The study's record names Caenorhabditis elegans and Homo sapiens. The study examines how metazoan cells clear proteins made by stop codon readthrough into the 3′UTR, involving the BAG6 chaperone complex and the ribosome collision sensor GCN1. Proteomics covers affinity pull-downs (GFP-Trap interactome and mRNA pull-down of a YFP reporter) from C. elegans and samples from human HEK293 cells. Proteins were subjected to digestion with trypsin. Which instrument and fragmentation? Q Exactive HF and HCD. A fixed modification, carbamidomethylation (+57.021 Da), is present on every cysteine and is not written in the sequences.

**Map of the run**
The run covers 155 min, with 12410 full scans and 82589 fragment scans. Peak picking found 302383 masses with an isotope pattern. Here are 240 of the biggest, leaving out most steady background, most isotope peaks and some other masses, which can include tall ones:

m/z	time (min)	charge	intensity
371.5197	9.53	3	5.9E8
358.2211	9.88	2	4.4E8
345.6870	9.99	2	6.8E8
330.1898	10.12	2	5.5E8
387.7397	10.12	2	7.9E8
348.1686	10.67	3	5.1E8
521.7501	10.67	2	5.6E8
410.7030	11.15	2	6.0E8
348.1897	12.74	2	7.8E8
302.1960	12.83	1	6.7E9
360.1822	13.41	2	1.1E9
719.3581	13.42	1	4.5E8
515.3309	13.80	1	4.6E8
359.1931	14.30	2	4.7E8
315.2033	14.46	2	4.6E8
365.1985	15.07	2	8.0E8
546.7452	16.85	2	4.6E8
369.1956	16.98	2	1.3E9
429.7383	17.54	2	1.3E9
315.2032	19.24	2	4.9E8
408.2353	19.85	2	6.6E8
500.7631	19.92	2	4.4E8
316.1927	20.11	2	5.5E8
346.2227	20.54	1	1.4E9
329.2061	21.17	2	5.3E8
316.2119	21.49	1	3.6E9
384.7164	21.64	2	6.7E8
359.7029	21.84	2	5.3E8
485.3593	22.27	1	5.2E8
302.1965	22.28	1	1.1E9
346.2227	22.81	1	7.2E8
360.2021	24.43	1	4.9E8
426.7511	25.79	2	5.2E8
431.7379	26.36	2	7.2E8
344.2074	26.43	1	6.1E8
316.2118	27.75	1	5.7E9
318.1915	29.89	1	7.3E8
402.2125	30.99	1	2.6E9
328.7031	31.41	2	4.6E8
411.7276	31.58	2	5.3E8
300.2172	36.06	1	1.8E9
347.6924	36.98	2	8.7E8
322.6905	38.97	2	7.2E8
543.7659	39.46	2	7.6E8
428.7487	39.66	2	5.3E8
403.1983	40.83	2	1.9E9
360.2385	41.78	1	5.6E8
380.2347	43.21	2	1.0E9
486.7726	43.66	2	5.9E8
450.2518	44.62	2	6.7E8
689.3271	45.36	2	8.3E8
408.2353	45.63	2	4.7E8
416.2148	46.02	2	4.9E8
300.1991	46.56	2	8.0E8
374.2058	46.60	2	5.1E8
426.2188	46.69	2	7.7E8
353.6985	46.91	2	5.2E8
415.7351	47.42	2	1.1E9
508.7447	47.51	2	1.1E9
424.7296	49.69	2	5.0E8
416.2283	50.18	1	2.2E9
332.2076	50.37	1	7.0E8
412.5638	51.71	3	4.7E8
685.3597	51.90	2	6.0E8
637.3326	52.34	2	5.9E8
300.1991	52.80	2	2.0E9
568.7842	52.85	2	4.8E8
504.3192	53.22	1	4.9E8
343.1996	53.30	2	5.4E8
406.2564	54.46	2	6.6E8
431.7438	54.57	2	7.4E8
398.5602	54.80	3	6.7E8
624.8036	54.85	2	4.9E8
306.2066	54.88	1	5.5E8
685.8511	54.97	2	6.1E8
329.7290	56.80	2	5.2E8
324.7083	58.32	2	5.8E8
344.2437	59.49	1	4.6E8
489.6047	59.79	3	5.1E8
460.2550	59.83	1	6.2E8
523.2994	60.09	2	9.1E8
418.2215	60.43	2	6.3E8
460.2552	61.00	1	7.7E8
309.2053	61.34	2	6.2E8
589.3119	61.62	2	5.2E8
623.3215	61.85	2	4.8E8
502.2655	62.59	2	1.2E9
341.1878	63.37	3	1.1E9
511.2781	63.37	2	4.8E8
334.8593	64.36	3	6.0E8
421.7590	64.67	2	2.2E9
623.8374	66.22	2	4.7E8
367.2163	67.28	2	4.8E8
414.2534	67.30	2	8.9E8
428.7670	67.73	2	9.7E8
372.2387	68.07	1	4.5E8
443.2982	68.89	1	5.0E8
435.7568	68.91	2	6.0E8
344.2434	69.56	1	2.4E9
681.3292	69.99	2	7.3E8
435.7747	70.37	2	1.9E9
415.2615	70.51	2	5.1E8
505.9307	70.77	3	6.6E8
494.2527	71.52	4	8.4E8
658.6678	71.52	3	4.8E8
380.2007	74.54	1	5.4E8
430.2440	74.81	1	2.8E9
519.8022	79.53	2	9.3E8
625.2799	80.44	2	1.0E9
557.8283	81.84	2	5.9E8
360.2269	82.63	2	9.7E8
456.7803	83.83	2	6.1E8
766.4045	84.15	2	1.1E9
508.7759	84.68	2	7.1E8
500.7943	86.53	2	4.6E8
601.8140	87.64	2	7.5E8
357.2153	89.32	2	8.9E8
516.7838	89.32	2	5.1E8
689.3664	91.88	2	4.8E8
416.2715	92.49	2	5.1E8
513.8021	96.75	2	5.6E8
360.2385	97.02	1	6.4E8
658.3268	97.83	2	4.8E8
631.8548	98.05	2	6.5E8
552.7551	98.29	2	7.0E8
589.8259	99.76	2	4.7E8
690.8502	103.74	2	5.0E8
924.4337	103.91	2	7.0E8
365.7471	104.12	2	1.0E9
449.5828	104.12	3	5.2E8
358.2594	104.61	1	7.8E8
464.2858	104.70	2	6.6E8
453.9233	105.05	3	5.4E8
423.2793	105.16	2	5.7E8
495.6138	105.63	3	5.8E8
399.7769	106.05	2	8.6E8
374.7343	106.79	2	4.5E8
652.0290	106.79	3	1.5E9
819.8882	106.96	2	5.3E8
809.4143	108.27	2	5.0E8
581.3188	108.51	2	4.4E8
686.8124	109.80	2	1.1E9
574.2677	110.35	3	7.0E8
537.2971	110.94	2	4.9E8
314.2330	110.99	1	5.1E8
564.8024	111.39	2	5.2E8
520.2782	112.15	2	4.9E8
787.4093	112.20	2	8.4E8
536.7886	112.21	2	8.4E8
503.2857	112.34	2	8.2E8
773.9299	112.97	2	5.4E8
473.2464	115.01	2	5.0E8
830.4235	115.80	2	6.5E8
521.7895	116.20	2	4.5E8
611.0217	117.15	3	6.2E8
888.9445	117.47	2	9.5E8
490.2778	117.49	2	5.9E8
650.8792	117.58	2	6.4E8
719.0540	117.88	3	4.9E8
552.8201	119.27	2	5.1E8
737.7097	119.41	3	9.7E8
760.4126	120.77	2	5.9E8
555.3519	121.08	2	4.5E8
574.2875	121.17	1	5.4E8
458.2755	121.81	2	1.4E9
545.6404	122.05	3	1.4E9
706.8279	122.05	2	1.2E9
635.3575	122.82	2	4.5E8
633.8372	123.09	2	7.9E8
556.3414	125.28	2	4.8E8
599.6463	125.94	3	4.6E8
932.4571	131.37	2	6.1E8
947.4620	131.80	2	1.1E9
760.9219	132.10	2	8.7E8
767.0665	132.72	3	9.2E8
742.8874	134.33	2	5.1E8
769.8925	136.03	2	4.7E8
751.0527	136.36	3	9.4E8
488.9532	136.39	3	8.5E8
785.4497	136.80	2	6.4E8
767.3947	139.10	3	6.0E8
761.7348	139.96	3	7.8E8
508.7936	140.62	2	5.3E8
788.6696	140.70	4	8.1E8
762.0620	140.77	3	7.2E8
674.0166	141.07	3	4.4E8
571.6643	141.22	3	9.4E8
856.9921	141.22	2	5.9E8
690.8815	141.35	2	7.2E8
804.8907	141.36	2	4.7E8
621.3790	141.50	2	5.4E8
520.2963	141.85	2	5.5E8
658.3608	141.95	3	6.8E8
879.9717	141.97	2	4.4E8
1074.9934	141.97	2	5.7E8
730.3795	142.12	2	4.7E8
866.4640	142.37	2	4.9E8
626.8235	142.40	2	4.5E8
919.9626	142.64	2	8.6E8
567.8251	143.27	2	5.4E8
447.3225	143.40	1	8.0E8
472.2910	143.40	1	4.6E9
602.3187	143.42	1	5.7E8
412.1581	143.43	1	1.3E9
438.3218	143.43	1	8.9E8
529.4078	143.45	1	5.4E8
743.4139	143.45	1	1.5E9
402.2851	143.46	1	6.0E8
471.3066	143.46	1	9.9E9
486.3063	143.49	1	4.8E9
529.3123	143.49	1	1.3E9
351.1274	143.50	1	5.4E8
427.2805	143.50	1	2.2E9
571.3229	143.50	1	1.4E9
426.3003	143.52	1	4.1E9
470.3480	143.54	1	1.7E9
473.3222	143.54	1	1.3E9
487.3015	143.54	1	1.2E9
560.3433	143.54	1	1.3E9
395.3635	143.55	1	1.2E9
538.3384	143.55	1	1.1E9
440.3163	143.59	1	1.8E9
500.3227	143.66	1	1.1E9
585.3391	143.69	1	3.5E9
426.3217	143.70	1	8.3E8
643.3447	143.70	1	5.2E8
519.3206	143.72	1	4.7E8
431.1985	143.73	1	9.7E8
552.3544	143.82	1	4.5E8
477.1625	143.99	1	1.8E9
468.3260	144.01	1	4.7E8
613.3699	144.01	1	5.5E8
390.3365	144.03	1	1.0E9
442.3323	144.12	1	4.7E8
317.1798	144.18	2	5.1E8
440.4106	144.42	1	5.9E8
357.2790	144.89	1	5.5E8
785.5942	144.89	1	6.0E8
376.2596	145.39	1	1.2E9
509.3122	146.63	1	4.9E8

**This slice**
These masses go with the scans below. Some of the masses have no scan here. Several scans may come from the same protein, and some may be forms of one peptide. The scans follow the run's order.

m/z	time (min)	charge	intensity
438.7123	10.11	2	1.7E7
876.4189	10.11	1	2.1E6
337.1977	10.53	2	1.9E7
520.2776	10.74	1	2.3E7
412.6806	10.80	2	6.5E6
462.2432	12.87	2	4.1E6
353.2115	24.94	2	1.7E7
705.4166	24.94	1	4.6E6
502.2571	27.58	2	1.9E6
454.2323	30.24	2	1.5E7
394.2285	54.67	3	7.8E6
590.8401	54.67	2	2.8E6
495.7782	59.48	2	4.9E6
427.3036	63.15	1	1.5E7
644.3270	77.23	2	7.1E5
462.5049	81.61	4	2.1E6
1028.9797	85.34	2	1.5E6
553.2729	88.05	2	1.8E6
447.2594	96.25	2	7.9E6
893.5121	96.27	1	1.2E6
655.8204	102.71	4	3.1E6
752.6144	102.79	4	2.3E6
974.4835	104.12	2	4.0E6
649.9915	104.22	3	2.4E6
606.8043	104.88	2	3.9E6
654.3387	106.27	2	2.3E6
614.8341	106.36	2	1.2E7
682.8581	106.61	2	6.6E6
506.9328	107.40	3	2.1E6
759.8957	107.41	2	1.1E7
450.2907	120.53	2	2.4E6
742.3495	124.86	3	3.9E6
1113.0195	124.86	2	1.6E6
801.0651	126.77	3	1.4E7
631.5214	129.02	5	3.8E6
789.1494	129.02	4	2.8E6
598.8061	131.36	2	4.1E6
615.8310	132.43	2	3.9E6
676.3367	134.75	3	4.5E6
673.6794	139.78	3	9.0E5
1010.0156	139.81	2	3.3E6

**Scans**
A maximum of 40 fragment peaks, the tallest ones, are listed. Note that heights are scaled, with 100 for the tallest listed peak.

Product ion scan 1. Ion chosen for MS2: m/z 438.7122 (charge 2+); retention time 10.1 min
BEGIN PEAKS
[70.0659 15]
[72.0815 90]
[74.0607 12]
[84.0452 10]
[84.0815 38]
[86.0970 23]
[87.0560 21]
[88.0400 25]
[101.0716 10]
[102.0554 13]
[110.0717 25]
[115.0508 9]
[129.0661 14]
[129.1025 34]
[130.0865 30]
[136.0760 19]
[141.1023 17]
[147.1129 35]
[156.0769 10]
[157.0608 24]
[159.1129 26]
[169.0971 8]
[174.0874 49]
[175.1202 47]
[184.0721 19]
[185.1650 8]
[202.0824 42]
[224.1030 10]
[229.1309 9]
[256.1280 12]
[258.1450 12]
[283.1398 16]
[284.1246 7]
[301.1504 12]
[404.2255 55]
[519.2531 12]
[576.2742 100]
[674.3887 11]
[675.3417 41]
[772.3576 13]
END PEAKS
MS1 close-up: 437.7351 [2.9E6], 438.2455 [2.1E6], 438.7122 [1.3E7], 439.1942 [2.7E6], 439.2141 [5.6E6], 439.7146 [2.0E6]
Hits:
- NSVGDSAAR (0.99)
Ion assignments: y1 at 175.1202, y4 at 404.2255, y5 at 519.2531, y6 at 576.2742, y7 at 675.3417, b2 at 202.0824, b3 at 301.1504, y2-NH3 at 229.1309, b2-H2O at 184.0721, b3-H2O at 283.1398, b3-NH3 at 284.1246, a1 at 87.0560, a2 at 174.0874, V immonium at 72.0815, D immonium at 88.0400

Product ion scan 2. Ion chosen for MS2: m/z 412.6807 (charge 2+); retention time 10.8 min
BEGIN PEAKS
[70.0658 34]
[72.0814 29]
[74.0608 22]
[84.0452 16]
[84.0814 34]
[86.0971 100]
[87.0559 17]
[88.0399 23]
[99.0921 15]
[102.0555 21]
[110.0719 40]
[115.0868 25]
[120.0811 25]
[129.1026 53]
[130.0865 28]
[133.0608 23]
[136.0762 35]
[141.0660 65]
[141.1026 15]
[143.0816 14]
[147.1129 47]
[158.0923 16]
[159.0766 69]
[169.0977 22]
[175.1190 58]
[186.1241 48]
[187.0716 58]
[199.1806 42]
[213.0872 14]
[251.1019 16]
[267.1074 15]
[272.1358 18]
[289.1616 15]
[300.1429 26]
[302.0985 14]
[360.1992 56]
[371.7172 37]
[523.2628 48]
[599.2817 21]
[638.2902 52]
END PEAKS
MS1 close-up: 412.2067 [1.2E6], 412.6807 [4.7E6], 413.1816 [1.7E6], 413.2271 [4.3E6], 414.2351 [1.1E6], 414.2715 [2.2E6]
Hits:
- ADDYANR (0.90)
Ion assignments: y1 at 175.1190, y2 at 289.1616, y3 at 360.1992, y4 at 523.2628, y5 at 638.2902, b2 at 187.0716, b3 at 302.0985, y1-NH3 at 158.0923, y2-NH3 at 272.1358, a2 at 159.0766, N immonium at 87.0559, D immonium at 88.0399, Y immonium at 136.0762

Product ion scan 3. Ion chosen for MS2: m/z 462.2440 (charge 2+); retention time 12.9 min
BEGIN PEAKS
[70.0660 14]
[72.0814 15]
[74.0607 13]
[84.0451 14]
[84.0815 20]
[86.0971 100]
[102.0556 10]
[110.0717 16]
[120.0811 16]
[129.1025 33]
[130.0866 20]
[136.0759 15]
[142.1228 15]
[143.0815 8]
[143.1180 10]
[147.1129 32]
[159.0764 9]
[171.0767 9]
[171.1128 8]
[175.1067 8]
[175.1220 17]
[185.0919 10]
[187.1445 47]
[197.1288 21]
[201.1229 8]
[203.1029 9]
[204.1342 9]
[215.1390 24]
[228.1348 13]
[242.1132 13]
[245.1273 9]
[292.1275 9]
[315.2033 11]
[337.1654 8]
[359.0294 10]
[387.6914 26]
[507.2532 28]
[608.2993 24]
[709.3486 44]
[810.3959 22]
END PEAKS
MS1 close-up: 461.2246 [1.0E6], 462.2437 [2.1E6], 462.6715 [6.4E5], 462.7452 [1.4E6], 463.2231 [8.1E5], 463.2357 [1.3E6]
Hits:
- ITTTGTSSR (0.95)
Ion assignments: y1 at 175.1220, y5 at 507.2532, y6 at 608.2993, y7 at 709.3486, y8 at 810.3959, b2 at 215.1390, y2-NH3 at 245.1273, b2-H2O at 197.1288, a2 at 187.1445, int TG at 159.0764, int TT-CO at 175.1067, int TT-H2O at 185.0919, int TT at 203.1029, T immonium at 74.0607, L/I immonium at 86.0971

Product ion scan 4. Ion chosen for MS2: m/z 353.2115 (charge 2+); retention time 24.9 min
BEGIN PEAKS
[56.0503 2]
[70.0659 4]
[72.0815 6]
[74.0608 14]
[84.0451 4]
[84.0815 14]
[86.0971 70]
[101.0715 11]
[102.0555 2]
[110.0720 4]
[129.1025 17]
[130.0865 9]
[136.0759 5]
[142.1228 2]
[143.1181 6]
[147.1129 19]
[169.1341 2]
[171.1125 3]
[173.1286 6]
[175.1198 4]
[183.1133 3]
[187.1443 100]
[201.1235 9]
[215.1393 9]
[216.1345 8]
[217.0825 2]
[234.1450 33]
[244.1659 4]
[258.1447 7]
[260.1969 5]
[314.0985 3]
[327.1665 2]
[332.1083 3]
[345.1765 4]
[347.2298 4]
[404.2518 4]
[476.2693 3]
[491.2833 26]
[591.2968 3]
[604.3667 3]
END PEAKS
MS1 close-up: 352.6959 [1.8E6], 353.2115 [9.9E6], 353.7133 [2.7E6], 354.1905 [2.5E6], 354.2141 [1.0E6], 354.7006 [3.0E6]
Hits:
- TLSGISK (0.98)
Ion assignments: y1 at 147.1129, y2 at 234.1450, y3 at 347.2298, y4 at 404.2518, y5 at 491.2833, y6 at 604.3667, b2 at 215.1393, y1-H2O at 129.1025, y1-NH3 at 130.0865, y2-H2O at 216.1345, a1 at 74.0608, a2 at 187.1443, int GI-CO at 143.1181, int GI at 171.1125, int LS-CO at 173.1286, int LS-H2O at 183.1133, int LS at 201.1235, int LSG at 258.1447, int SGIS at 345.1765, K-NH3 immonium at 84.0815, L/I immonium at 86.0971

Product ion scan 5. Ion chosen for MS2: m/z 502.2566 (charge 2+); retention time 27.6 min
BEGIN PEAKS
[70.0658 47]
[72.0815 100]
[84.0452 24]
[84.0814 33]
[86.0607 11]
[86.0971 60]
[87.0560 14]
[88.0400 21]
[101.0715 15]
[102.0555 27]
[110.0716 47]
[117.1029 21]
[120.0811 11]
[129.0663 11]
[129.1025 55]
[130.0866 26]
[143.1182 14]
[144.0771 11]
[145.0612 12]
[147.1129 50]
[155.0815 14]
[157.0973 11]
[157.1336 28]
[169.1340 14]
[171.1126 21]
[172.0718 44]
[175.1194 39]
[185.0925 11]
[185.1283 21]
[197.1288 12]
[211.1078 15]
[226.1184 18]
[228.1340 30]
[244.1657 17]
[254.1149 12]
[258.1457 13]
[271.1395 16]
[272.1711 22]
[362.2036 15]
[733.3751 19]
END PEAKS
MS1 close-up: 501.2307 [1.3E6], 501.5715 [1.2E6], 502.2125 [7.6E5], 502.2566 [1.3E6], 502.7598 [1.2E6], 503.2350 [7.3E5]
Hits:
- NGVEIESQK (0.98)
Ion assignments: y1 at 147.1129, y3 at 362.2036, y6 at 733.3751, b2 at 172.0718, b3 at 271.1395, y1-H2O at 129.1025, y1-NH3 at 130.0866, y2-NH3 at 258.1457, b3-NH3 at 254.1149, a1 at 87.0560, a2 at 144.0771, V immonium at 72.0815, E-H2O immonium at 84.0452, K-NH3 immonium at 84.0814, L/I immonium at 86.0971, Q immonium at 101.0715, E immonium at 102.0555

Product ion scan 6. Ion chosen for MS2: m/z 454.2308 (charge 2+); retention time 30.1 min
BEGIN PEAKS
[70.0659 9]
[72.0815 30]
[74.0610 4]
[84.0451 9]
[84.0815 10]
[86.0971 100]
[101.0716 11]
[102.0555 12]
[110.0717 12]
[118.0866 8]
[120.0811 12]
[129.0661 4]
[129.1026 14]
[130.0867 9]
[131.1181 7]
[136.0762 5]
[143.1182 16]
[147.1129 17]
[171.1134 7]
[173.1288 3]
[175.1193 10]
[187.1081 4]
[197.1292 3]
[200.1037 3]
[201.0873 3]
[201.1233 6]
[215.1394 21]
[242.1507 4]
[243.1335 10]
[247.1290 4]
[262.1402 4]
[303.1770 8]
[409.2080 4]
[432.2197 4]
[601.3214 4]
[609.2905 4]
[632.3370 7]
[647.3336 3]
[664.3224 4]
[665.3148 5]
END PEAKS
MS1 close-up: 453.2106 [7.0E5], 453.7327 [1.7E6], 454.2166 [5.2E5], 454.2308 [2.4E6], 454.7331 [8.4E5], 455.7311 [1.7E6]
Hits:
- VAQAEFDK (0.99)
Ion assignments: y1 at 147.1129, y2 at 262.1402, y3 at 409.2080, y5 at 609.2905, b2 at 171.1134, y1-H2O at 129.1026, y1-NH3 at 130.0867, a2 at 143.1182, V immonium at 72.0815, E-H2O immonium at 84.0451, K-NH3 immonium at 84.0815, Q immonium at 101.0716, E immonium at 102.0555, F immonium at 120.0811

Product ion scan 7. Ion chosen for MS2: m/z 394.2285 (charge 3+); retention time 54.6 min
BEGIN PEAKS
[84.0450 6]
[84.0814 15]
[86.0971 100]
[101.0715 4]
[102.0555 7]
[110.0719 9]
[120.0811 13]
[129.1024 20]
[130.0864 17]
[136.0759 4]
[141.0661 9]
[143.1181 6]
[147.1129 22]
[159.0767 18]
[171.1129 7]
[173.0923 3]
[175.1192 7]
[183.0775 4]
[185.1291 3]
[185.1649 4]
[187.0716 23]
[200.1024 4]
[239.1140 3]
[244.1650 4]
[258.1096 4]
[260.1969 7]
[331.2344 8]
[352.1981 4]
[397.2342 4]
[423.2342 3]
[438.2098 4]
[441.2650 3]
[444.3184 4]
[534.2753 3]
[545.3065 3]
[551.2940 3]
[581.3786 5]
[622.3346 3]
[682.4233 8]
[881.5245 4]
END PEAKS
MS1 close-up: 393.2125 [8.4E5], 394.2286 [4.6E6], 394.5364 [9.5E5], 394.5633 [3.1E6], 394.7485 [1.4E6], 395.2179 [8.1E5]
Hits:
- LGEAQTHIALK (0.99)
Ion assignments: y1 at 147.1129, y2 at 260.1969, y3 at 331.2344, y4 at 444.3184, y5 at 581.3786, y6 at 682.4233, y8 at 881.5245, y8^2 at 441.2650, b2 at 171.1129, y1-H2O at 129.1024, y1-NH3 at 130.0864, y7-NH3^2 at 397.2342, a2 at 143.1181, int GE-CO at 159.0767, int IA at 185.1291, int GE at 187.0716, int AQ at 200.1024, int TH at 239.1140, int GEA at 258.1096, int THI at 352.1981, int THIA at 423.2342, int AQTH at 438.2098, E-H2O immonium at 84.0450, K-NH3 immonium at 84.0814, L/I immonium at 86.0971, Q immonium at 101.0715, E immonium at 102.0555, H immonium at 110.0719

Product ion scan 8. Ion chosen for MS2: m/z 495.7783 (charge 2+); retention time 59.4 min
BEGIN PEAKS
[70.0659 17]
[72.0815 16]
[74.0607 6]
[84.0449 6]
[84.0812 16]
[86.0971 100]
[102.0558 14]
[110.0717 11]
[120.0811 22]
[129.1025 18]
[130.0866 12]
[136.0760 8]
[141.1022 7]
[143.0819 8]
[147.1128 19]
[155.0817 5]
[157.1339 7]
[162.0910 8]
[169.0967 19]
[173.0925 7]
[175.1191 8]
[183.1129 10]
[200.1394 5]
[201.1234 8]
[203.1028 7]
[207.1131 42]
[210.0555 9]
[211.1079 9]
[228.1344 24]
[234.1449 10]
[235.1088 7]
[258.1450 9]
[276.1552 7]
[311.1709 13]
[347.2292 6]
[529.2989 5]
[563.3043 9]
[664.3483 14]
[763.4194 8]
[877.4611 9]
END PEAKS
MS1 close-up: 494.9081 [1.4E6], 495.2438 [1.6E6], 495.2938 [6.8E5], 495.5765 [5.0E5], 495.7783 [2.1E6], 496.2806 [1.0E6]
Hits:
- INVTTDISK (0.99)
Ion assignments: y1 at 147.1128, y2 at 234.1449, y3 at 347.2292, y5 at 563.3043, y6 at 664.3483, y7 at 763.4194, y8 at 877.4611, b2 at 228.1344, b5 at 529.2989, y1-H2O at 129.1025, y1-NH3 at 130.0866, b2-NH3 at 211.1079, a2 at 200.1394, int VT-H2O at 183.1129, int VT at 201.1234, int TT at 203.1028, V immonium at 72.0815, T immonium at 74.0607, K-NH3 immonium at 84.0812, L/I immonium at 86.0971

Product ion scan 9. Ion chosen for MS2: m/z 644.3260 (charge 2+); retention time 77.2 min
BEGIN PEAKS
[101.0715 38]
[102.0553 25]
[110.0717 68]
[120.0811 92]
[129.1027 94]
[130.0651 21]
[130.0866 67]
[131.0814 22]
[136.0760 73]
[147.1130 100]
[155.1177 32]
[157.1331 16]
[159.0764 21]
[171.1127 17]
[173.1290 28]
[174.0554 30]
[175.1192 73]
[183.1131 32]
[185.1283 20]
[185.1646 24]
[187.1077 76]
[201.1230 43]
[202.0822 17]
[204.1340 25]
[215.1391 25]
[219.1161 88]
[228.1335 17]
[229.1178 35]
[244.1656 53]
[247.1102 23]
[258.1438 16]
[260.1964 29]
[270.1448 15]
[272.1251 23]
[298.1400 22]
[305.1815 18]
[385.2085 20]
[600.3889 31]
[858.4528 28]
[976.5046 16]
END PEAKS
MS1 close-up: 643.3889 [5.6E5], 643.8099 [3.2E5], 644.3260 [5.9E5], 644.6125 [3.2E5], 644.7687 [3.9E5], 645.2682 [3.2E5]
Hits:
- LDSASNIDDLPK (0.90)
Ion assignments: y1 at 147.1130, y2 at 244.1656, b2 at 229.1178, y1-H2O at 129.1027, y1-NH3 at 130.0866, b3-H2O at 298.1400, a2 at 201.1230

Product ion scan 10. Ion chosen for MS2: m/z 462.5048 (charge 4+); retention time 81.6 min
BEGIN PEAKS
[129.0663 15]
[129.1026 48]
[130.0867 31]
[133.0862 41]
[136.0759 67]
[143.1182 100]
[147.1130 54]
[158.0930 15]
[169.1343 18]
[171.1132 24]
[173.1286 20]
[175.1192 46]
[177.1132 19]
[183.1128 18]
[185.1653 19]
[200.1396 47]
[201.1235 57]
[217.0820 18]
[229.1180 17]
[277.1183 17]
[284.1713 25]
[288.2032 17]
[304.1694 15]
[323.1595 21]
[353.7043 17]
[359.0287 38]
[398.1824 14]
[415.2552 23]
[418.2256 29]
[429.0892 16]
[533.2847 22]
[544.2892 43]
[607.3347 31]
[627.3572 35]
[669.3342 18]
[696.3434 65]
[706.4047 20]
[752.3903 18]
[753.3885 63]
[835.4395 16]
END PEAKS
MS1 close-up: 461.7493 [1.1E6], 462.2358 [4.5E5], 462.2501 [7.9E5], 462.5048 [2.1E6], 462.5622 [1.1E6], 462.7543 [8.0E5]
Hits:
- RHEALVEQLGGIPYHK (0.90)
Ion assignments: y1 at 147.1130, y2 at 284.1713, y4 at 544.2892, b5 at 607.3347, b5^2 at 304.1694, b6 at 706.4047, b6^2 at 353.7043, b7 at 835.4395, b7^2 at 418.2256, y1-H2O at 129.1026, y1-NH3 at 130.0867, int PYH at 398.1824, Y immonium at 136.0759

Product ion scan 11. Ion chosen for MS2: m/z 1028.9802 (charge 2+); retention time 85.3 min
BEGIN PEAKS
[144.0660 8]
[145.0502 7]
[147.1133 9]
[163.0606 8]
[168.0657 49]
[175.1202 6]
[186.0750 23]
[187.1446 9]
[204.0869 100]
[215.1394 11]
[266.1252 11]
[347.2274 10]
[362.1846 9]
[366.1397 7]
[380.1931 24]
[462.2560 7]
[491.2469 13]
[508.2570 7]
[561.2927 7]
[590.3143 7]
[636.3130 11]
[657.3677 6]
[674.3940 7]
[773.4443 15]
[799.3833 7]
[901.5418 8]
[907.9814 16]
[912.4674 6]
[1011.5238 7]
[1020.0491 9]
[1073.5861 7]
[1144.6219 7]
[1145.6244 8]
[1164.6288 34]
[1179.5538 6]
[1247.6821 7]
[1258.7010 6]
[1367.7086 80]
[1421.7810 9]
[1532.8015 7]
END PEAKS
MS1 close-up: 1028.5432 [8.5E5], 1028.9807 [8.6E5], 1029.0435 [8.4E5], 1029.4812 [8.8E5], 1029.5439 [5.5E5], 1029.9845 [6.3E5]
Hits:
- TLVFN[Glycan:HexNAc2Hex3]VTQDK (0.90)
Ion assignments: y1 at 147.1133, y4 at 491.2469, y5 at 590.3143, b2 at 215.1394, b6 at 674.3940, b6-NH3 at 657.3677, a2 at 187.1446, HexNAc fragment oxonium at 144.0660, HexNAc-2H2O oxonium at 168.0657, HexNAc-H2O oxonium at 186.0750, HexNAc oxonium at 204.0869, HexHexNAc oxonium at 366.1397, Y0 at 1164.6288, Y1 at 1367.7086

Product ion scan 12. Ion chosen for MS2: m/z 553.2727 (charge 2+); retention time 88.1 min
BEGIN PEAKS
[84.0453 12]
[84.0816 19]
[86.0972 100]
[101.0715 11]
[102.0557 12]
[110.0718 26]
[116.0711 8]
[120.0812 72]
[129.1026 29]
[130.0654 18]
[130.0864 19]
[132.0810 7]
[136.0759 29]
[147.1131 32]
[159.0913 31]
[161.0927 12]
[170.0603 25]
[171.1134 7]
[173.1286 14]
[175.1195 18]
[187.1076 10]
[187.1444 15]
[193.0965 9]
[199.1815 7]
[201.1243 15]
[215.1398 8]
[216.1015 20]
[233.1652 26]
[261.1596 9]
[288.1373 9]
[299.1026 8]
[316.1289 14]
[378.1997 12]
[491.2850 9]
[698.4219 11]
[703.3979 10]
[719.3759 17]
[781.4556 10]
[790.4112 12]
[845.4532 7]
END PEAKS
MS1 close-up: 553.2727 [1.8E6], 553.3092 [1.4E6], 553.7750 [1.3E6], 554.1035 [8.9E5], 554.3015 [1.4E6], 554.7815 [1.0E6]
Hits:
- WEAPMISGSK (0.99)
Ion assignments: y1 at 147.1131, y4 at 378.1997, y5 at 491.2850, y7 at 719.3759, y8 at 790.4112, b2 at 316.1289, y1-H2O at 129.1026, y1-NH3 at 130.0864, a2 at 288.1373, E-H2O immonium at 84.0453, K-NH3 immonium at 84.0816, L/I immonium at 86.0972, E immonium at 102.0557, W immonium at 159.0913

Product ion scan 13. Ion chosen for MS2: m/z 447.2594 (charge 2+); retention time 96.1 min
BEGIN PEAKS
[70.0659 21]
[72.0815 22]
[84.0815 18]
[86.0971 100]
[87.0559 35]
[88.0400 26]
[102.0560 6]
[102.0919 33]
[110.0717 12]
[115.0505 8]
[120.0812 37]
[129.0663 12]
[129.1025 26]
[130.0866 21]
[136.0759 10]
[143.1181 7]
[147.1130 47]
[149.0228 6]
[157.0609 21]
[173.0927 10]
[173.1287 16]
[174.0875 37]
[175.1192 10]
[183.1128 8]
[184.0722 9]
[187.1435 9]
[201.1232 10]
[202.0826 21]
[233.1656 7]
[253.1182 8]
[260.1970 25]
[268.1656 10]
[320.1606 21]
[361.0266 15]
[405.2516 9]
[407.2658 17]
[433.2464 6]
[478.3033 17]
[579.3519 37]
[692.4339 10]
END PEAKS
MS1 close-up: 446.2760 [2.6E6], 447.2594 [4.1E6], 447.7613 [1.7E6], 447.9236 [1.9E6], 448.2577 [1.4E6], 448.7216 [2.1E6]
Hits:
- NSLTAFIK (0.99)
Ion assignments: y1 at 147.1130, y2 at 260.1970, y3 at 407.2658, y4 at 478.3033, y5 at 579.3519, y6 at 692.4339, b2 at 202.0826, y1-H2O at 129.1025, y1-NH3 at 130.0866, b2-H2O at 184.0722, a1 at 87.0559, a2 at 174.0875, int TA at 173.0927, int SL-CO at 173.1287, int SL-H2O at 183.1128, int SL at 201.1232, int TAF at 320.1606, int LTAF at 433.2464, K-NH3 immonium at 84.0815, L/I immonium at 86.0971, F immonium at 120.0812

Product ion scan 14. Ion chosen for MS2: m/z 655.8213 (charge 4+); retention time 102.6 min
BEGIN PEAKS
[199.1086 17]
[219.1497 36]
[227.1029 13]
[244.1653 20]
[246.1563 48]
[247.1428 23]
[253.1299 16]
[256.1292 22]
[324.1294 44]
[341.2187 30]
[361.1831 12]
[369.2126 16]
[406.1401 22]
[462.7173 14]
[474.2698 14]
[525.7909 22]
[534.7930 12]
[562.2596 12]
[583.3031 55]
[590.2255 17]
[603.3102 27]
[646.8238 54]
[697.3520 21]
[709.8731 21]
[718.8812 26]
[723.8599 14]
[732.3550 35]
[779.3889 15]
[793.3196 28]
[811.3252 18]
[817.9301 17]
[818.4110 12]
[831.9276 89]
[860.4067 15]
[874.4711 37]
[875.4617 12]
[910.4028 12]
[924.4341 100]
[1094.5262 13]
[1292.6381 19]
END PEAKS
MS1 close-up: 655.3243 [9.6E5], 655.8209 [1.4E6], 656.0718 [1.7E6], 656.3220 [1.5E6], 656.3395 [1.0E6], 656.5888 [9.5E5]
Hits:
- EFM[Oxidation]TTQGVFVATPTGIPHQHYDK (0.90)
Ion assignments: y4 at 562.2596, y7 at 924.4341, y7^2 at 462.7173, y9 at 1094.5262, y11 at 1292.6381, y11^2 at 646.8238, y12^2 at 697.3520, b7 at 811.3252, b8 at 910.4028, y13-H2O^2 at 723.8599, b3-H2O at 406.1401, b7-H2O at 793.3196, int PTG at 256.1292, int VATP at 369.2126

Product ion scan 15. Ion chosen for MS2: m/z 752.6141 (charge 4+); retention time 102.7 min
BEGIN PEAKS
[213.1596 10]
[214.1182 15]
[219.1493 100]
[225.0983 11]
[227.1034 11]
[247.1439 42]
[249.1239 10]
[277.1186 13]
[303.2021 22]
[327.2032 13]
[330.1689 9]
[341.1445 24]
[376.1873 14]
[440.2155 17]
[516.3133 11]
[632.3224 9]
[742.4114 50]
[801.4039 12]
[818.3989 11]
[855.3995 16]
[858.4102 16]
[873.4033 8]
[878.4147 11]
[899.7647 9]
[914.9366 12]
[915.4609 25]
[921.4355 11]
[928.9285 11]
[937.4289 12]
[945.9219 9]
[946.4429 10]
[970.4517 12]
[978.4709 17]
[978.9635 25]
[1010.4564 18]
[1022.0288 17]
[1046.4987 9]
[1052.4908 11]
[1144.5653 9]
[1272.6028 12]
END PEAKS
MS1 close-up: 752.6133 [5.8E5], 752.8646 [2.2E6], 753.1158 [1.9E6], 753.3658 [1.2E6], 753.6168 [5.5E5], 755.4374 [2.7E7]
Hits:
- VFEYIDREPQIQHNGEYM[Oxidation]PENVVGK (0.90)
Ion assignments: y3 at 303.2021, y5 at 516.3133, y7 at 742.4114, b2 at 247.1439, b3 at 376.1873, b8 at 1052.4908, b16^2 at 978.4709, y16-NH3^2 at 921.4355, a2 at 219.1493, int NV at 214.1182, int EP at 227.1034, int FE-CO at 249.1239, int FE at 277.1186, int PEN at 341.1445, int PENV at 440.2155

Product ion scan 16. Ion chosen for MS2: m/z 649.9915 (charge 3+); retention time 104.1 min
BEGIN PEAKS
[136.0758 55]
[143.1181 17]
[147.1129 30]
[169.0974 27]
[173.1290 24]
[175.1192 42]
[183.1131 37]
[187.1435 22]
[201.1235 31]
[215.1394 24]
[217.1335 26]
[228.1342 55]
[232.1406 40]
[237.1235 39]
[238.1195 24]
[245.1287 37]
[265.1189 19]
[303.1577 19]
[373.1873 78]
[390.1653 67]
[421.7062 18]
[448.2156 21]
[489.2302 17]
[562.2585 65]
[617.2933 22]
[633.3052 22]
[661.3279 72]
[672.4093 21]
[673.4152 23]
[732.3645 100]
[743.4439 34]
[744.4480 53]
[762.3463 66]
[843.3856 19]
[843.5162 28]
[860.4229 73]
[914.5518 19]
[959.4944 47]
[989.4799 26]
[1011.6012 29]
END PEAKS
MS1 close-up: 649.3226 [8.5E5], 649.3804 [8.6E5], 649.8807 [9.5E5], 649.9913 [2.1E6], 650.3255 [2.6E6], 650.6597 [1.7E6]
Hits:
- PFQPYEVQVQAVNSEGR (0.99)
Ion assignments: y1 at 175.1192, y2 at 232.1406, y4 at 448.2156, y5 at 562.2585, y6 at 661.3279, y7 at 732.3645, y8 at 860.4229, y9 at 959.4944, b2 at 245.1287, b3 at 373.1873, b5 at 633.3052, b6 at 762.3463, b8 at 989.4799, y8-H2O^2 at 421.7062, a2 at 217.1335, int VQ at 228.1342, int PYE at 390.1653, int PYEVQ at 617.2933, Y immonium at 136.0758

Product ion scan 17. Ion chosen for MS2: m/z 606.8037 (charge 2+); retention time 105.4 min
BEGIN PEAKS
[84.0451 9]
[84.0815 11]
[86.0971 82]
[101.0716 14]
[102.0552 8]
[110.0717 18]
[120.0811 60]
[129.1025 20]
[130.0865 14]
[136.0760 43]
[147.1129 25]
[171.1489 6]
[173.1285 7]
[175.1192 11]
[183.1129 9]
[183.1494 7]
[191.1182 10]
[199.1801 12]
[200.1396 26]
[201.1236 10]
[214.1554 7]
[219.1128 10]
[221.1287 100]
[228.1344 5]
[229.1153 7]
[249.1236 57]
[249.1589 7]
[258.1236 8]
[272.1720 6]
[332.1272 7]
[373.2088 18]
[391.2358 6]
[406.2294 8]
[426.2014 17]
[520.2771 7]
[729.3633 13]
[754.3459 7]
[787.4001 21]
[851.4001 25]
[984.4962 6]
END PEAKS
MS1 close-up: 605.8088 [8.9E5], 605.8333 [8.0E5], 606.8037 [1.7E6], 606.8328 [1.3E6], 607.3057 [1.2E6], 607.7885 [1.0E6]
Hits:
- TFLPSM[Oxidation]FPEK (0.99)
Ion assignments: y1 at 147.1129, y3 at 373.2088, y4 at 520.2771, y6 at 754.3459, y7 at 851.4001, y7^2 at 426.2014, b2 at 249.1236, y1-H2O at 129.1025, y1-NH3 at 130.0865, y7-CH4SO at 787.4001, a2 at 221.1287, int PSM[Oxidation] at 332.1272, E-H2O immonium at 84.0451, K-NH3 immonium at 84.0815, L/I immonium at 86.0971, E immonium at 102.0552, F immonium at 120.0811

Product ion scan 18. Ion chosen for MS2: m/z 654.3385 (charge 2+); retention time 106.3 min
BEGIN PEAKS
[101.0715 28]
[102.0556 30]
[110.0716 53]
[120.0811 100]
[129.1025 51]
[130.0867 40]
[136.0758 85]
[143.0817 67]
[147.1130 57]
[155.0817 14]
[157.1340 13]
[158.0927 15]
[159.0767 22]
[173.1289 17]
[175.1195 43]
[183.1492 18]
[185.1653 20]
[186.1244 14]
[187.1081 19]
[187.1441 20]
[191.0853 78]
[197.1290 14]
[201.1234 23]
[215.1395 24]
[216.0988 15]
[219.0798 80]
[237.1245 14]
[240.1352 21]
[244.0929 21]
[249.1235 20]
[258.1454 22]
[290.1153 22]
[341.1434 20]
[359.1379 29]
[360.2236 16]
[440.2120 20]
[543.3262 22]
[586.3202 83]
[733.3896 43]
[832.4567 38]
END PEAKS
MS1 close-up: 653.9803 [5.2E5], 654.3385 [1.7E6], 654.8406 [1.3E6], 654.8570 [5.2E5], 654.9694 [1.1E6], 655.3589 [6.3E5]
Hits:
- SMASVVFPENVK (0.99)
Ion assignments: y1 at 147.1130, y3 at 360.2236, y5 at 586.3202, y6 at 733.3896, y7 at 832.4567, b2 at 219.0798, b3 at 290.1153, y1-H2O at 129.1025, y1-NH3 at 130.0867, b4-H2O at 359.1379, a2 at 191.0853, int AS at 159.0767, int SV at 187.1081, int EN-CO at 216.0988, int ASV-H2O at 240.1352, int EN at 244.0929, int ASV at 258.1454, int PEN at 341.1434, int PENV at 440.2120, E immonium at 102.0556, F immonium at 120.0811

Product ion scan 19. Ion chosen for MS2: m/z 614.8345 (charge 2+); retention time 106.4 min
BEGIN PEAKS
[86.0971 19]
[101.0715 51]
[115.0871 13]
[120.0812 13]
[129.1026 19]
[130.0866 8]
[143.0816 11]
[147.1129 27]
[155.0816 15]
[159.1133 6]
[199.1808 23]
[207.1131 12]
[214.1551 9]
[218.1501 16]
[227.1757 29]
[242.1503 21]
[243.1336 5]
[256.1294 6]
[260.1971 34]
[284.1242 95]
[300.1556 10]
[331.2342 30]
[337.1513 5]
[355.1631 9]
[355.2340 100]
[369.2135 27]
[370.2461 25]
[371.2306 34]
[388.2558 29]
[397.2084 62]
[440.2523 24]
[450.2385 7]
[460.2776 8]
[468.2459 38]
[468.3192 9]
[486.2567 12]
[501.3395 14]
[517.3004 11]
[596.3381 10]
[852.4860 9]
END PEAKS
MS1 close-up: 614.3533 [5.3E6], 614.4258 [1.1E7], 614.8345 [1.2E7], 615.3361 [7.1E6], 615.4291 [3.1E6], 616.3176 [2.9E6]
Hits:
- AASFTNLTYIK (0.90)
Ion assignments: y1 at 147.1129, y2 at 260.1971, y7 at 852.4860, b2 at 143.0816, y1-H2O at 129.1026, y1-NH3 at 130.0866, a2 at 115.0871, L/I immonium at 86.0971, F immonium at 120.0812

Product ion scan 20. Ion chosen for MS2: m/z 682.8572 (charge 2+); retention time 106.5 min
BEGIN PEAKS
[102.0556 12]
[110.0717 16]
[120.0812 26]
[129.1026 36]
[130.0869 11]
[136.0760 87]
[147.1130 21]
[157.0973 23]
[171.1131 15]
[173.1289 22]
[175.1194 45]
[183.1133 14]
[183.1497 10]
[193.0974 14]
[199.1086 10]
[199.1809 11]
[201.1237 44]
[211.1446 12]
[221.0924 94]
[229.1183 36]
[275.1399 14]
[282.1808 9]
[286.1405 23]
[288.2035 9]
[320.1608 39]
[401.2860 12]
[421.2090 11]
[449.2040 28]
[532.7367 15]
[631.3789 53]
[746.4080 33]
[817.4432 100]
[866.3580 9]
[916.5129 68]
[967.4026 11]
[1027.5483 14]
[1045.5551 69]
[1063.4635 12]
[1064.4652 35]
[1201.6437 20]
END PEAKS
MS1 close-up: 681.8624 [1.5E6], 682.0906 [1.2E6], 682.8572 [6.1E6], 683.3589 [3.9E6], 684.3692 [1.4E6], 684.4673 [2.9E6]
Hits:
- YGVEVADTEIIR (0.99)
Ion assignments: y1 at 175.1194, y2 at 288.2035, y3 at 401.2860, y5 at 631.3789, y6 at 746.4080, y7 at 817.4432, y8 at 916.5129, y9 at 1045.5551, y11 at 1201.6437, b2 at 221.0924, b3 at 320.1608, b4 at 449.2040, y9-H2O at 1027.5483, a2 at 193.0974, a4 at 421.2090, int GV-CO at 129.1026, int GV at 157.0973, int VA at 171.1131, int VE-CO at 201.1237, int VE at 229.1183, int GVE at 286.1405, E immonium at 102.0556, Y immonium at 136.0760

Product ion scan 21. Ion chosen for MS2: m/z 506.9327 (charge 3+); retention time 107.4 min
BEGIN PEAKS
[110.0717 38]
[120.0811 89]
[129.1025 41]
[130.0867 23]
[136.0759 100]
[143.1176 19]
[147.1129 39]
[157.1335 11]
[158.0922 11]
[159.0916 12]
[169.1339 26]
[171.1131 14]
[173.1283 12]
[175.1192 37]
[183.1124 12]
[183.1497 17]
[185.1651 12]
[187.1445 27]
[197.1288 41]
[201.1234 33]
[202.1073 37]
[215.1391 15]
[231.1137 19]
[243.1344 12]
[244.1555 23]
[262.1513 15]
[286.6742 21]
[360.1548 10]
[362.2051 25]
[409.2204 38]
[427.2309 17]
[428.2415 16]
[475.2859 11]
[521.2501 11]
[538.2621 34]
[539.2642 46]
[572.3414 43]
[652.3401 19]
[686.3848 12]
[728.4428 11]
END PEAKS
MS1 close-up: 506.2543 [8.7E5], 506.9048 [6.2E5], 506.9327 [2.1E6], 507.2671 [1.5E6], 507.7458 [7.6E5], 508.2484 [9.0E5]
Hits:
- QIEVAEYNPLSQK (0.90)
Ion assignments: y1 at 147.1129, y3 at 362.2051, y4 at 475.2859, y5 at 572.3414, y5^2 at 286.6742, y6 at 686.3848, y1-H2O at 129.1025, y1-NH3 at 130.0867, Y immonium at 136.0759

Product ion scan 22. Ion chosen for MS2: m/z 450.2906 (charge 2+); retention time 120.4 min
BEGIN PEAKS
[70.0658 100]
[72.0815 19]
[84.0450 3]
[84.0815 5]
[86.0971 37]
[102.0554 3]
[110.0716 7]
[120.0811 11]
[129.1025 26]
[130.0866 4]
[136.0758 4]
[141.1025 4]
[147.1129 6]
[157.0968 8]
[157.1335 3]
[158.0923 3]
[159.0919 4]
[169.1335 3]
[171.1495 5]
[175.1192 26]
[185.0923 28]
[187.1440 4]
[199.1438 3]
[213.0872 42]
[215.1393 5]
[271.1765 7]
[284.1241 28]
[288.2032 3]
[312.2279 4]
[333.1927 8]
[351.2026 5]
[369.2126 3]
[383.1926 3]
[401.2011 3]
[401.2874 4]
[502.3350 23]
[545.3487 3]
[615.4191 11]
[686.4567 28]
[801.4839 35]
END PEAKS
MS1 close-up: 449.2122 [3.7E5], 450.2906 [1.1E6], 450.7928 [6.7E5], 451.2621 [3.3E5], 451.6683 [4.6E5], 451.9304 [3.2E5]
Hits:
- GVVVLVWK (0.95)
Ion assignments: y1 at 147.1129, y2 at 333.1927, y4 at 545.3487, b2 at 157.0968, y1-NH3 at 130.0866, a2 at 129.1025, int VVL at 312.2279, V immonium at 72.0815, K-NH3 immonium at 84.0815, L/I immonium at 86.0971, W immonium at 159.0919

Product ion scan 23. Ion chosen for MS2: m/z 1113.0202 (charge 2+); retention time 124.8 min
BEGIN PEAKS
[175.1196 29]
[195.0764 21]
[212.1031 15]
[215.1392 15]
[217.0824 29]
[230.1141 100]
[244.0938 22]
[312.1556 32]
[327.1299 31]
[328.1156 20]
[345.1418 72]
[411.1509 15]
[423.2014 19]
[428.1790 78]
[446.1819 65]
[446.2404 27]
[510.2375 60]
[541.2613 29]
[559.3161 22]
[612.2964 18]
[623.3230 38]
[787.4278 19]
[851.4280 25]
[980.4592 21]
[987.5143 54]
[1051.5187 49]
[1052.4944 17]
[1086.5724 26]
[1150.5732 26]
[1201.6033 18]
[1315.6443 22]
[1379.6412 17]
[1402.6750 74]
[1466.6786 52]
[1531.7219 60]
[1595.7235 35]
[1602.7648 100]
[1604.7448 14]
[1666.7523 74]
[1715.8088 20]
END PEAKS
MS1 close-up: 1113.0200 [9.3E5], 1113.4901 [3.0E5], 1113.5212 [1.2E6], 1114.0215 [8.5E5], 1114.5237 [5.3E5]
Hits:
- TQDTIAESNDVAEEVLSTM[Oxidation]R (0.99)
Ion assignments: y1 at 175.1196, y3 at 423.2014, y4 at 510.2375, y5 at 623.3230, y7 at 851.4280, y8 at 980.4592, y9 at 1051.5187, y10 at 1150.5732, y12 at 1379.6412, y13 at 1466.6786, y14 at 1595.7235, y15 at 1666.7523, b2 at 230.1141, b3 at 345.1418, b4 at 446.1819, b16 at 1715.8088, y5-CH4SO at 559.3161, y7-CH4SO at 787.4278, y9-CH4SO at 987.5143, y10-CH4SO at 1086.5724, y11-CH4SO at 1201.6033, y12-CH4SO at 1315.6443, y13-CH4SO at 1402.6750, y14-CH4SO at 1531.7219, y15-CH4SO at 1602.7648, b2-H2O at 212.1031, b3-H2O at 327.1299, b3-NH3 at 328.1156, b4-H2O at 428.1790, b5-H2O at 541.2613, b6-H2O at 612.2964, int TI at 215.1392, int DT at 217.0824, int QD at 244.0938

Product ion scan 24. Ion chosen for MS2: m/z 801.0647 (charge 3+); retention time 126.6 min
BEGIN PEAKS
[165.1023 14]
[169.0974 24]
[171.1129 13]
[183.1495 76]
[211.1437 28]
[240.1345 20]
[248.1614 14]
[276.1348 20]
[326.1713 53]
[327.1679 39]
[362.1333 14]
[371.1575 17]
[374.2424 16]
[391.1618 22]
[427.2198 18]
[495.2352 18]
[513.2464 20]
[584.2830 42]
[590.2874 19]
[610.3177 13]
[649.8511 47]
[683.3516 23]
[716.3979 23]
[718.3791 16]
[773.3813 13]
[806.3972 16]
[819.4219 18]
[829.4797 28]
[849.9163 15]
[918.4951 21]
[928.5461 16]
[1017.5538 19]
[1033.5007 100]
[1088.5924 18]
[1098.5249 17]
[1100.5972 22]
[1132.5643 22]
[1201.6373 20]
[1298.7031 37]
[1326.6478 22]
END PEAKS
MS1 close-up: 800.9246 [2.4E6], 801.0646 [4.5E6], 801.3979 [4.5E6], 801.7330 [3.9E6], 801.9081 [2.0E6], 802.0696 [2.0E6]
Hits:
- PLDTYISPASSHVPYYSFQTK (0.99)
Ion assignments: y2 at 248.1614, y5 at 610.3177, y6 at 773.3813, y8 at 1033.5007, y14^2 at 806.3972, y15^2 at 849.9163, b2 at 211.1437, b3 at 326.1713, b4 at 427.2198, b5 at 590.2874, b11 at 1132.5643, a2 at 183.1495

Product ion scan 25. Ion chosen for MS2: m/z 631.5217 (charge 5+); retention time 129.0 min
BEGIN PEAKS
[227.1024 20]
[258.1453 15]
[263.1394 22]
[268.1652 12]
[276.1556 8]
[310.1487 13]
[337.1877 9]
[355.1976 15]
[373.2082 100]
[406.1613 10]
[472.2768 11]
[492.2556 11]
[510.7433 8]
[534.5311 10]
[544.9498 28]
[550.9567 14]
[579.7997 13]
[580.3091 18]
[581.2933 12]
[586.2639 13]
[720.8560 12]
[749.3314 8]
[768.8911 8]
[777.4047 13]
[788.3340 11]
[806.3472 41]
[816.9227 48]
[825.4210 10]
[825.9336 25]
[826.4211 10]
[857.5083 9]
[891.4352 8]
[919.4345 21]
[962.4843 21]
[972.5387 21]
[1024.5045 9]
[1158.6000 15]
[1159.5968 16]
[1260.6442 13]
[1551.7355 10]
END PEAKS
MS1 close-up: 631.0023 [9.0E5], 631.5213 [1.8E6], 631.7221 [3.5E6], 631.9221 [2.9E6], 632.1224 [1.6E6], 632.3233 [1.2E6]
Hits:
- AHTFEYGITPLGSFPEDNDRVVVHVPEK (0.90)
Ion assignments: y2 at 276.1556, y3 at 373.2082, y4 at 472.2768, y14^2 at 816.9227, y14^3 at 544.9498, y17^2 at 962.4843, b3 at 310.1487, b5 at 586.2639, b6 at 749.3314, b7 at 806.3472, b8 at 919.4345, b9^2 at 510.7433, y2-H2O at 258.1453, y3-H2O at 355.1976, b7-H2O at 788.3340, a8 at 891.4352, int PE at 227.1024, int PLG at 268.1652

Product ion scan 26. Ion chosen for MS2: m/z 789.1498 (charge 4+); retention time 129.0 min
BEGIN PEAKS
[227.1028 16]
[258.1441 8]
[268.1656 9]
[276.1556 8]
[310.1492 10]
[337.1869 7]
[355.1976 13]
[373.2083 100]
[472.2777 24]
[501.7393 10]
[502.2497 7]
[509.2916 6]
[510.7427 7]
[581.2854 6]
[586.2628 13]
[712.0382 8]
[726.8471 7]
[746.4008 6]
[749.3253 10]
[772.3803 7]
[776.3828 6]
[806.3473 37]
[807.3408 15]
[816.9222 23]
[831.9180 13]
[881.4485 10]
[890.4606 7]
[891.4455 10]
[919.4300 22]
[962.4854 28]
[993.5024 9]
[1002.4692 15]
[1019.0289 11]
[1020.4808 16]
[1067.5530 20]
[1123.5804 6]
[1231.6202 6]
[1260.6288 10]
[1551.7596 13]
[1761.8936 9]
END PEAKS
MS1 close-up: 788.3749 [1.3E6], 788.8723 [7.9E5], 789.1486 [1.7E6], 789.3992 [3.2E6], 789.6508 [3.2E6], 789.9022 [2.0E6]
The same neutral mass as scan 25, in a different charge state and at about the same time. Shared peaks include scan 25's b7, b8, b9^2, y2, y3, y4, y14^2 and y17^2.
Hits:
- AHTFEYGITPLGSFPEDNDRVVVHVPEK (0.90)
Ion assignments: y2 at 276.1556, y3 at 373.2083, y4 at 472.2777, y14^2 at 816.9222, y15^2 at 890.4606, y17^2 at 962.4854, y18^2 at 1019.0289, y19^2 at 1067.5530, y19^3 at 712.0382, b3 at 310.1492, b5 at 586.2628, b6 at 749.3253, b7 at 806.3473, b8 at 919.4300, b9 at 1020.4808, b9^2 at 510.7427, y2-H2O at 258.1441, y3-H2O at 355.1976, y15-H2O at 1761.8936, y15-H2O^2 at 881.4485, b9-H2O at 1002.4692, b9-H2O^2 at 501.7393, int PE at 227.1028, int PLG at 268.1656

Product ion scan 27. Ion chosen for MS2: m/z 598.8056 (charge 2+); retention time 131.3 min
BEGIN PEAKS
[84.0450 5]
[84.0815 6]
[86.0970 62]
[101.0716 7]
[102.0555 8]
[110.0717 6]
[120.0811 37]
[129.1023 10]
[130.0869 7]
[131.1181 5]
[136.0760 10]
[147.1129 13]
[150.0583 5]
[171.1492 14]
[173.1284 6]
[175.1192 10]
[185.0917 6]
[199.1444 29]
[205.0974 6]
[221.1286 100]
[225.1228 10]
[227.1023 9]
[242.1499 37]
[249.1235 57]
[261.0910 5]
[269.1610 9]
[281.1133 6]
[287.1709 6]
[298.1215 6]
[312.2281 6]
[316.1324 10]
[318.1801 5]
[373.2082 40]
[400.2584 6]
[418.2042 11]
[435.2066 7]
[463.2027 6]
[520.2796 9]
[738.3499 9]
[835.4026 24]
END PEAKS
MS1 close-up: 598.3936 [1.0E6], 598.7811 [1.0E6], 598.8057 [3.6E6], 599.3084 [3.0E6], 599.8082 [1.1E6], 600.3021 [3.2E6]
Compared with scan 17, this peptide measures about 16.00 Da lighter. Shared peaks include that scan's b2, y1, y3 and y4. Moved by the same mass, divided by the ion's charge: scan 17's y6 to 738.3499, y7 to 835.4026, y7^2 to 418.2042.
Hits:
- TFLPSMFPEK (0.99)
Ion assignments: y1 at 147.1129, y3 at 373.2082, y4 at 520.2796, y6 at 738.3499, y7 at 835.4026, y7^2 at 418.2042, b2 at 249.1235, y1-H2O at 129.1023, y1-NH3 at 130.0869, a2 at 221.1286, int PS at 185.0917, int PE at 227.1023, int PSM-H2O at 298.1215, int PSM at 316.1324, int PSMF at 463.2027, E-H2O immonium at 84.0450, K-NH3 immonium at 84.0815, L/I immonium at 86.0970, E immonium at 102.0555, F immonium at 120.0811

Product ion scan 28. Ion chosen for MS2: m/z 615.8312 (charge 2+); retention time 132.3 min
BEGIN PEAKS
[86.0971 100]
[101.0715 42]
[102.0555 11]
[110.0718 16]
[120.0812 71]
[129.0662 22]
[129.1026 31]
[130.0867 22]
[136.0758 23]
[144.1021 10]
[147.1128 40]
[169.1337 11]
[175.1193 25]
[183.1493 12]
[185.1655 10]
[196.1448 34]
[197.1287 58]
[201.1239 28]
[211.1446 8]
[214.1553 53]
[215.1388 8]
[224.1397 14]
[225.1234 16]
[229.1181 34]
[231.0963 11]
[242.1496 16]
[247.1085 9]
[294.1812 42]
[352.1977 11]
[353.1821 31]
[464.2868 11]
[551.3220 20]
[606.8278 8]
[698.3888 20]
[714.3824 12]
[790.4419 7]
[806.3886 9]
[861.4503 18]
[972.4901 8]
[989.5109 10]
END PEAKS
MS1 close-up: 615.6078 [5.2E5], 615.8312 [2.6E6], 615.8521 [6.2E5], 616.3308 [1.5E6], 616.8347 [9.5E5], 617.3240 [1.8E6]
Hits:
- QIQYFSGIFK (0.99)
Ion assignments: y1 at 147.1128, y2 at 294.1812, y4 at 464.2868, y5 at 551.3220, y6 at 698.3888, y7 at 861.4503, y8 at 989.5109, b2 at 242.1496, y1-H2O at 129.1026, y1-NH3 at 130.0867, y8-NH3 at 972.4901, b2-H2O at 224.1397, b2-NH3 at 225.1234, b3-H2O at 352.1977, b3-NH3 at 353.1821, b7-H2O at 806.3886, a1 at 101.0715, a2 at 214.1553, precursor-H2O^2 at 606.8278, L/I immonium at 86.0971, F immonium at 120.0812, Y immonium at 136.0758

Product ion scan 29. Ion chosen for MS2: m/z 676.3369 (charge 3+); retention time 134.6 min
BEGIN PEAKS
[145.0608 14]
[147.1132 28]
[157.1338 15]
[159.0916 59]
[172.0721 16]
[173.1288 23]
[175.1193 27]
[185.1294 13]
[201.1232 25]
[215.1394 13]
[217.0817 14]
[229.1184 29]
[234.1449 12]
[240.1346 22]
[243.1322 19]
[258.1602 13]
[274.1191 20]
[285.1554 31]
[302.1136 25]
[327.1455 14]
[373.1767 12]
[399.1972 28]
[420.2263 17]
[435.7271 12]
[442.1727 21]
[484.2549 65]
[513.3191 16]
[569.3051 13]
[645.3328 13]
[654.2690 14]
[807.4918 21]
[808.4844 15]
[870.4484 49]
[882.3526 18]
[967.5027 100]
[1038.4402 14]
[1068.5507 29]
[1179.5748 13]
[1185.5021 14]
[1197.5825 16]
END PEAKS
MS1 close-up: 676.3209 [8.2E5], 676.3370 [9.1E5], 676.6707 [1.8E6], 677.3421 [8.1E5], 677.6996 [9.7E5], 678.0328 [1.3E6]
Hits:
- GSIDWSAIETPPQFVHDK (0.99)
Ion assignments: y1 at 147.1132, y3 at 399.1972, y5 at 645.3328, y7 at 870.4484, y7^2 at 435.7271, y8 at 967.5027, y8^2 at 484.2549, y9 at 1068.5507, y10 at 1197.5825, b2 at 145.0608, b4 at 373.1767, y10-H2O at 1179.5748, b3-H2O at 240.1346, int AI-CO at 157.1338, int SI-CO at 173.1288, int AI at 185.1294, int SI at 201.1232, int IE-CO at 215.1394, int ID at 229.1184, int IE at 243.1322, int WS at 274.1191, int DW at 302.1136, int PPQFV at 569.3051, W immonium at 159.0916

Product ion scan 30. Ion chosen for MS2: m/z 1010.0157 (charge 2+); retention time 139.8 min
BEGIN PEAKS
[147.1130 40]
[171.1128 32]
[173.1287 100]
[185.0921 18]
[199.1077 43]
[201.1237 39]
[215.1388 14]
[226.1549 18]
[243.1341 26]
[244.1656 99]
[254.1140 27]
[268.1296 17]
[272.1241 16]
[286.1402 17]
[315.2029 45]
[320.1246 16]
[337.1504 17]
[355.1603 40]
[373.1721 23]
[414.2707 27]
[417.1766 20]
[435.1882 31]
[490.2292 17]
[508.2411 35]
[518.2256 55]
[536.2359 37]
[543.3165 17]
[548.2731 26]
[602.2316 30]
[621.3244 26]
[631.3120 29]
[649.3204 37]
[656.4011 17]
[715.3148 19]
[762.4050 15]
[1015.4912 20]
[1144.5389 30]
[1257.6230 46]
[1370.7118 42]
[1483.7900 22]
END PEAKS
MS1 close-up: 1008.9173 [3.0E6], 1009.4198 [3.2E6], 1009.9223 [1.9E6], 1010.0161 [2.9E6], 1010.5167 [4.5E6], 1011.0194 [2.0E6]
Hits:
- TPSSYIILEDEDLEVAPK (0.99)
Ion assignments: y1 at 147.1130, y2 at 244.1656, y3 at 315.2029, y4 at 414.2707, y5 at 543.3165, y6 at 656.4011, y9 at 1015.4912, y10 at 1144.5389, y11 at 1257.6230, y12 at 1370.7118, y13 at 1483.7900, b2 at 199.1077, b3 at 286.1402, b4 at 373.1721, b5 at 536.2359, b6 at 649.3204, b7 at 762.4050, y2-H2O at 226.1549, b3-H2O at 268.1296, b4-H2O at 355.1603, b5-H2O at 518.2256, b6-H2O at 631.3120, a2 at 171.1128, a5 at 508.2411, a6 at 621.3244, int PS at 185.0921, int LE-CO at 215.1388, int LE at 243.1341, int PSS-H2O at 254.1140, int PSS at 272.1241, int PSSY at 435.1882, int PSSYI at 548.2731

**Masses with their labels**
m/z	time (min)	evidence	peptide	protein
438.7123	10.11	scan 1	NSVGDSAAR	sax-7
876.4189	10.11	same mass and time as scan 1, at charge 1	NSVGDSAAR	sax-7
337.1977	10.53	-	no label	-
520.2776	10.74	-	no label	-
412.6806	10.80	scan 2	ADDYANR	C46G7.2
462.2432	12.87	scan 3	ITTTGTSSR	sax-7
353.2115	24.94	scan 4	TLSGISK	sax-7
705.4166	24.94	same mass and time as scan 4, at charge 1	TLSGISK	sax-7
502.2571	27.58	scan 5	NGVEIESQK	sax-7
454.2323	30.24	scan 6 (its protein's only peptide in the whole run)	VAQAEFDK	SH3 domain-containing GRB2-like protein B1 (Q20005) (rests on one peptide)
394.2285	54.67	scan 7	LGEAQTHIALK	efhd-1
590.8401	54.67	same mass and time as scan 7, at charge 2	LGEAQTHIALK	efhd-1
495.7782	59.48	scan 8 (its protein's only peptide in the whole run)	INVTTDISK	3-hydroxyacyl-CoA dehydrogenase NAD binding domain-containing protein (Q19660) (rests on one peptide)
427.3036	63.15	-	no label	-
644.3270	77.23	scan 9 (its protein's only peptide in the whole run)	LDSASNIDDLPK	sde-2 (rests on one peptide)
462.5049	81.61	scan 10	RHEALVEQLGGIPYHK	Malate dehydrogenase (G5EDW8)
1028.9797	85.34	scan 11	TLVFN[Glycan:HexNAc2Hex3]VTQDK	sax-7
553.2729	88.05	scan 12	WEAPMISGSK	sax-7
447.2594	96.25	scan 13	NSLTAFIK	sax-7
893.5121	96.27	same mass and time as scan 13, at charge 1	NSLTAFIK	sax-7
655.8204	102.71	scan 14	EFM[Oxidation]TTQGVFVATPTGIPHQHYDK	C46G7.2
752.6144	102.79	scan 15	VFEYIDREPQIQHNGEYM[Oxidation]PENVVGK	haf-4
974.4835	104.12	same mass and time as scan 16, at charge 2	PFQPYEVQVQAVNSEGR	sax-7
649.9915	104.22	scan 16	PFQPYEVQVQAVNSEGR	sax-7
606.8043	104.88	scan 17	TFLPSM[Oxidation]FPEK	sax-7
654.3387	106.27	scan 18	SMASVVFPENVK	XG314
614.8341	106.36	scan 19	AASFTNLTYIK	C46G7.2
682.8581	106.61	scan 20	YGVEVADTEIIR	haf-4
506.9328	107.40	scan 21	QIEVAEYNPLSQK	rhr-1
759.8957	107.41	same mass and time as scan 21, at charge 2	QIEVAEYNPLSQK	rhr-1
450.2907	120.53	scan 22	GVVVLVWK	sax-7
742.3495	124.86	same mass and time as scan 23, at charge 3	TQDTIAESNDVAEEVLSTM[Oxidation]R	haf-4
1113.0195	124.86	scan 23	TQDTIAESNDVAEEVLSTM[Oxidation]R	haf-4
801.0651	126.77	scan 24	PLDTYISPASSHVPYYSFQTK	C46G7.2
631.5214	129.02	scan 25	AHTFEYGITPLGSFPEDNDRVVVHVPEK	XG314
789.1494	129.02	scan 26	AHTFEYGITPLGSFPEDNDRVVVHVPEK	XG314
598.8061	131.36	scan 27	TFLPSMFPEK	sax-7
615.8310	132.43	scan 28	QIQYFSGIFK	efhd-1
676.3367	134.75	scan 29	GSIDWSAIETPPQFVHDK	sax-7
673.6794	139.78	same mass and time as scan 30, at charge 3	TPSSYIILEDEDLEVAPK	haf-4
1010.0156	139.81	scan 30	TPSSYIILEDEDLEVAPK	haf-4

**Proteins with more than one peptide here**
- Scans 1, 3, 4, 5, 11, 12, 13, 16, 17, 22, 27 and 29: 11 peptides of Neuroglian (sax-7, Q53U87). These scans cover residues 17-34, 85-94, 311-320, 383-391, 479-488, 649-656, 731-739, 829-845, 1012-1019 and 1194-1209 of its 1331 residues.
- Scans 2, 14, 19 and 24: 4 peptides of Uncharacterized protein (C46G7.2, O02141). These scans cover residues 56-66, 136-156, 188-194 and 213-235 of its 250 residues.
- Scans 7 and 28: 2 peptides of EF-hand domain-containing protein (efhd-1, Q9U2A6). These scans cover residues 542-551 and 573-583 of its 687 residues.
- Scans 15, 20, 23 and 30: 4 peptides of ABC-type antigen peptide transporter (haf-4, Q9TZD9). These scans cover residues 145-162, 351-370, 473-497 and 596-607 of its 787 residues.
- Scans 18, 25 and 26: 2 peptides of DM13 domain-containing protein (XG314, G5EBU2). These scans cover residues 87-114 and 133-144 of its 511 residues.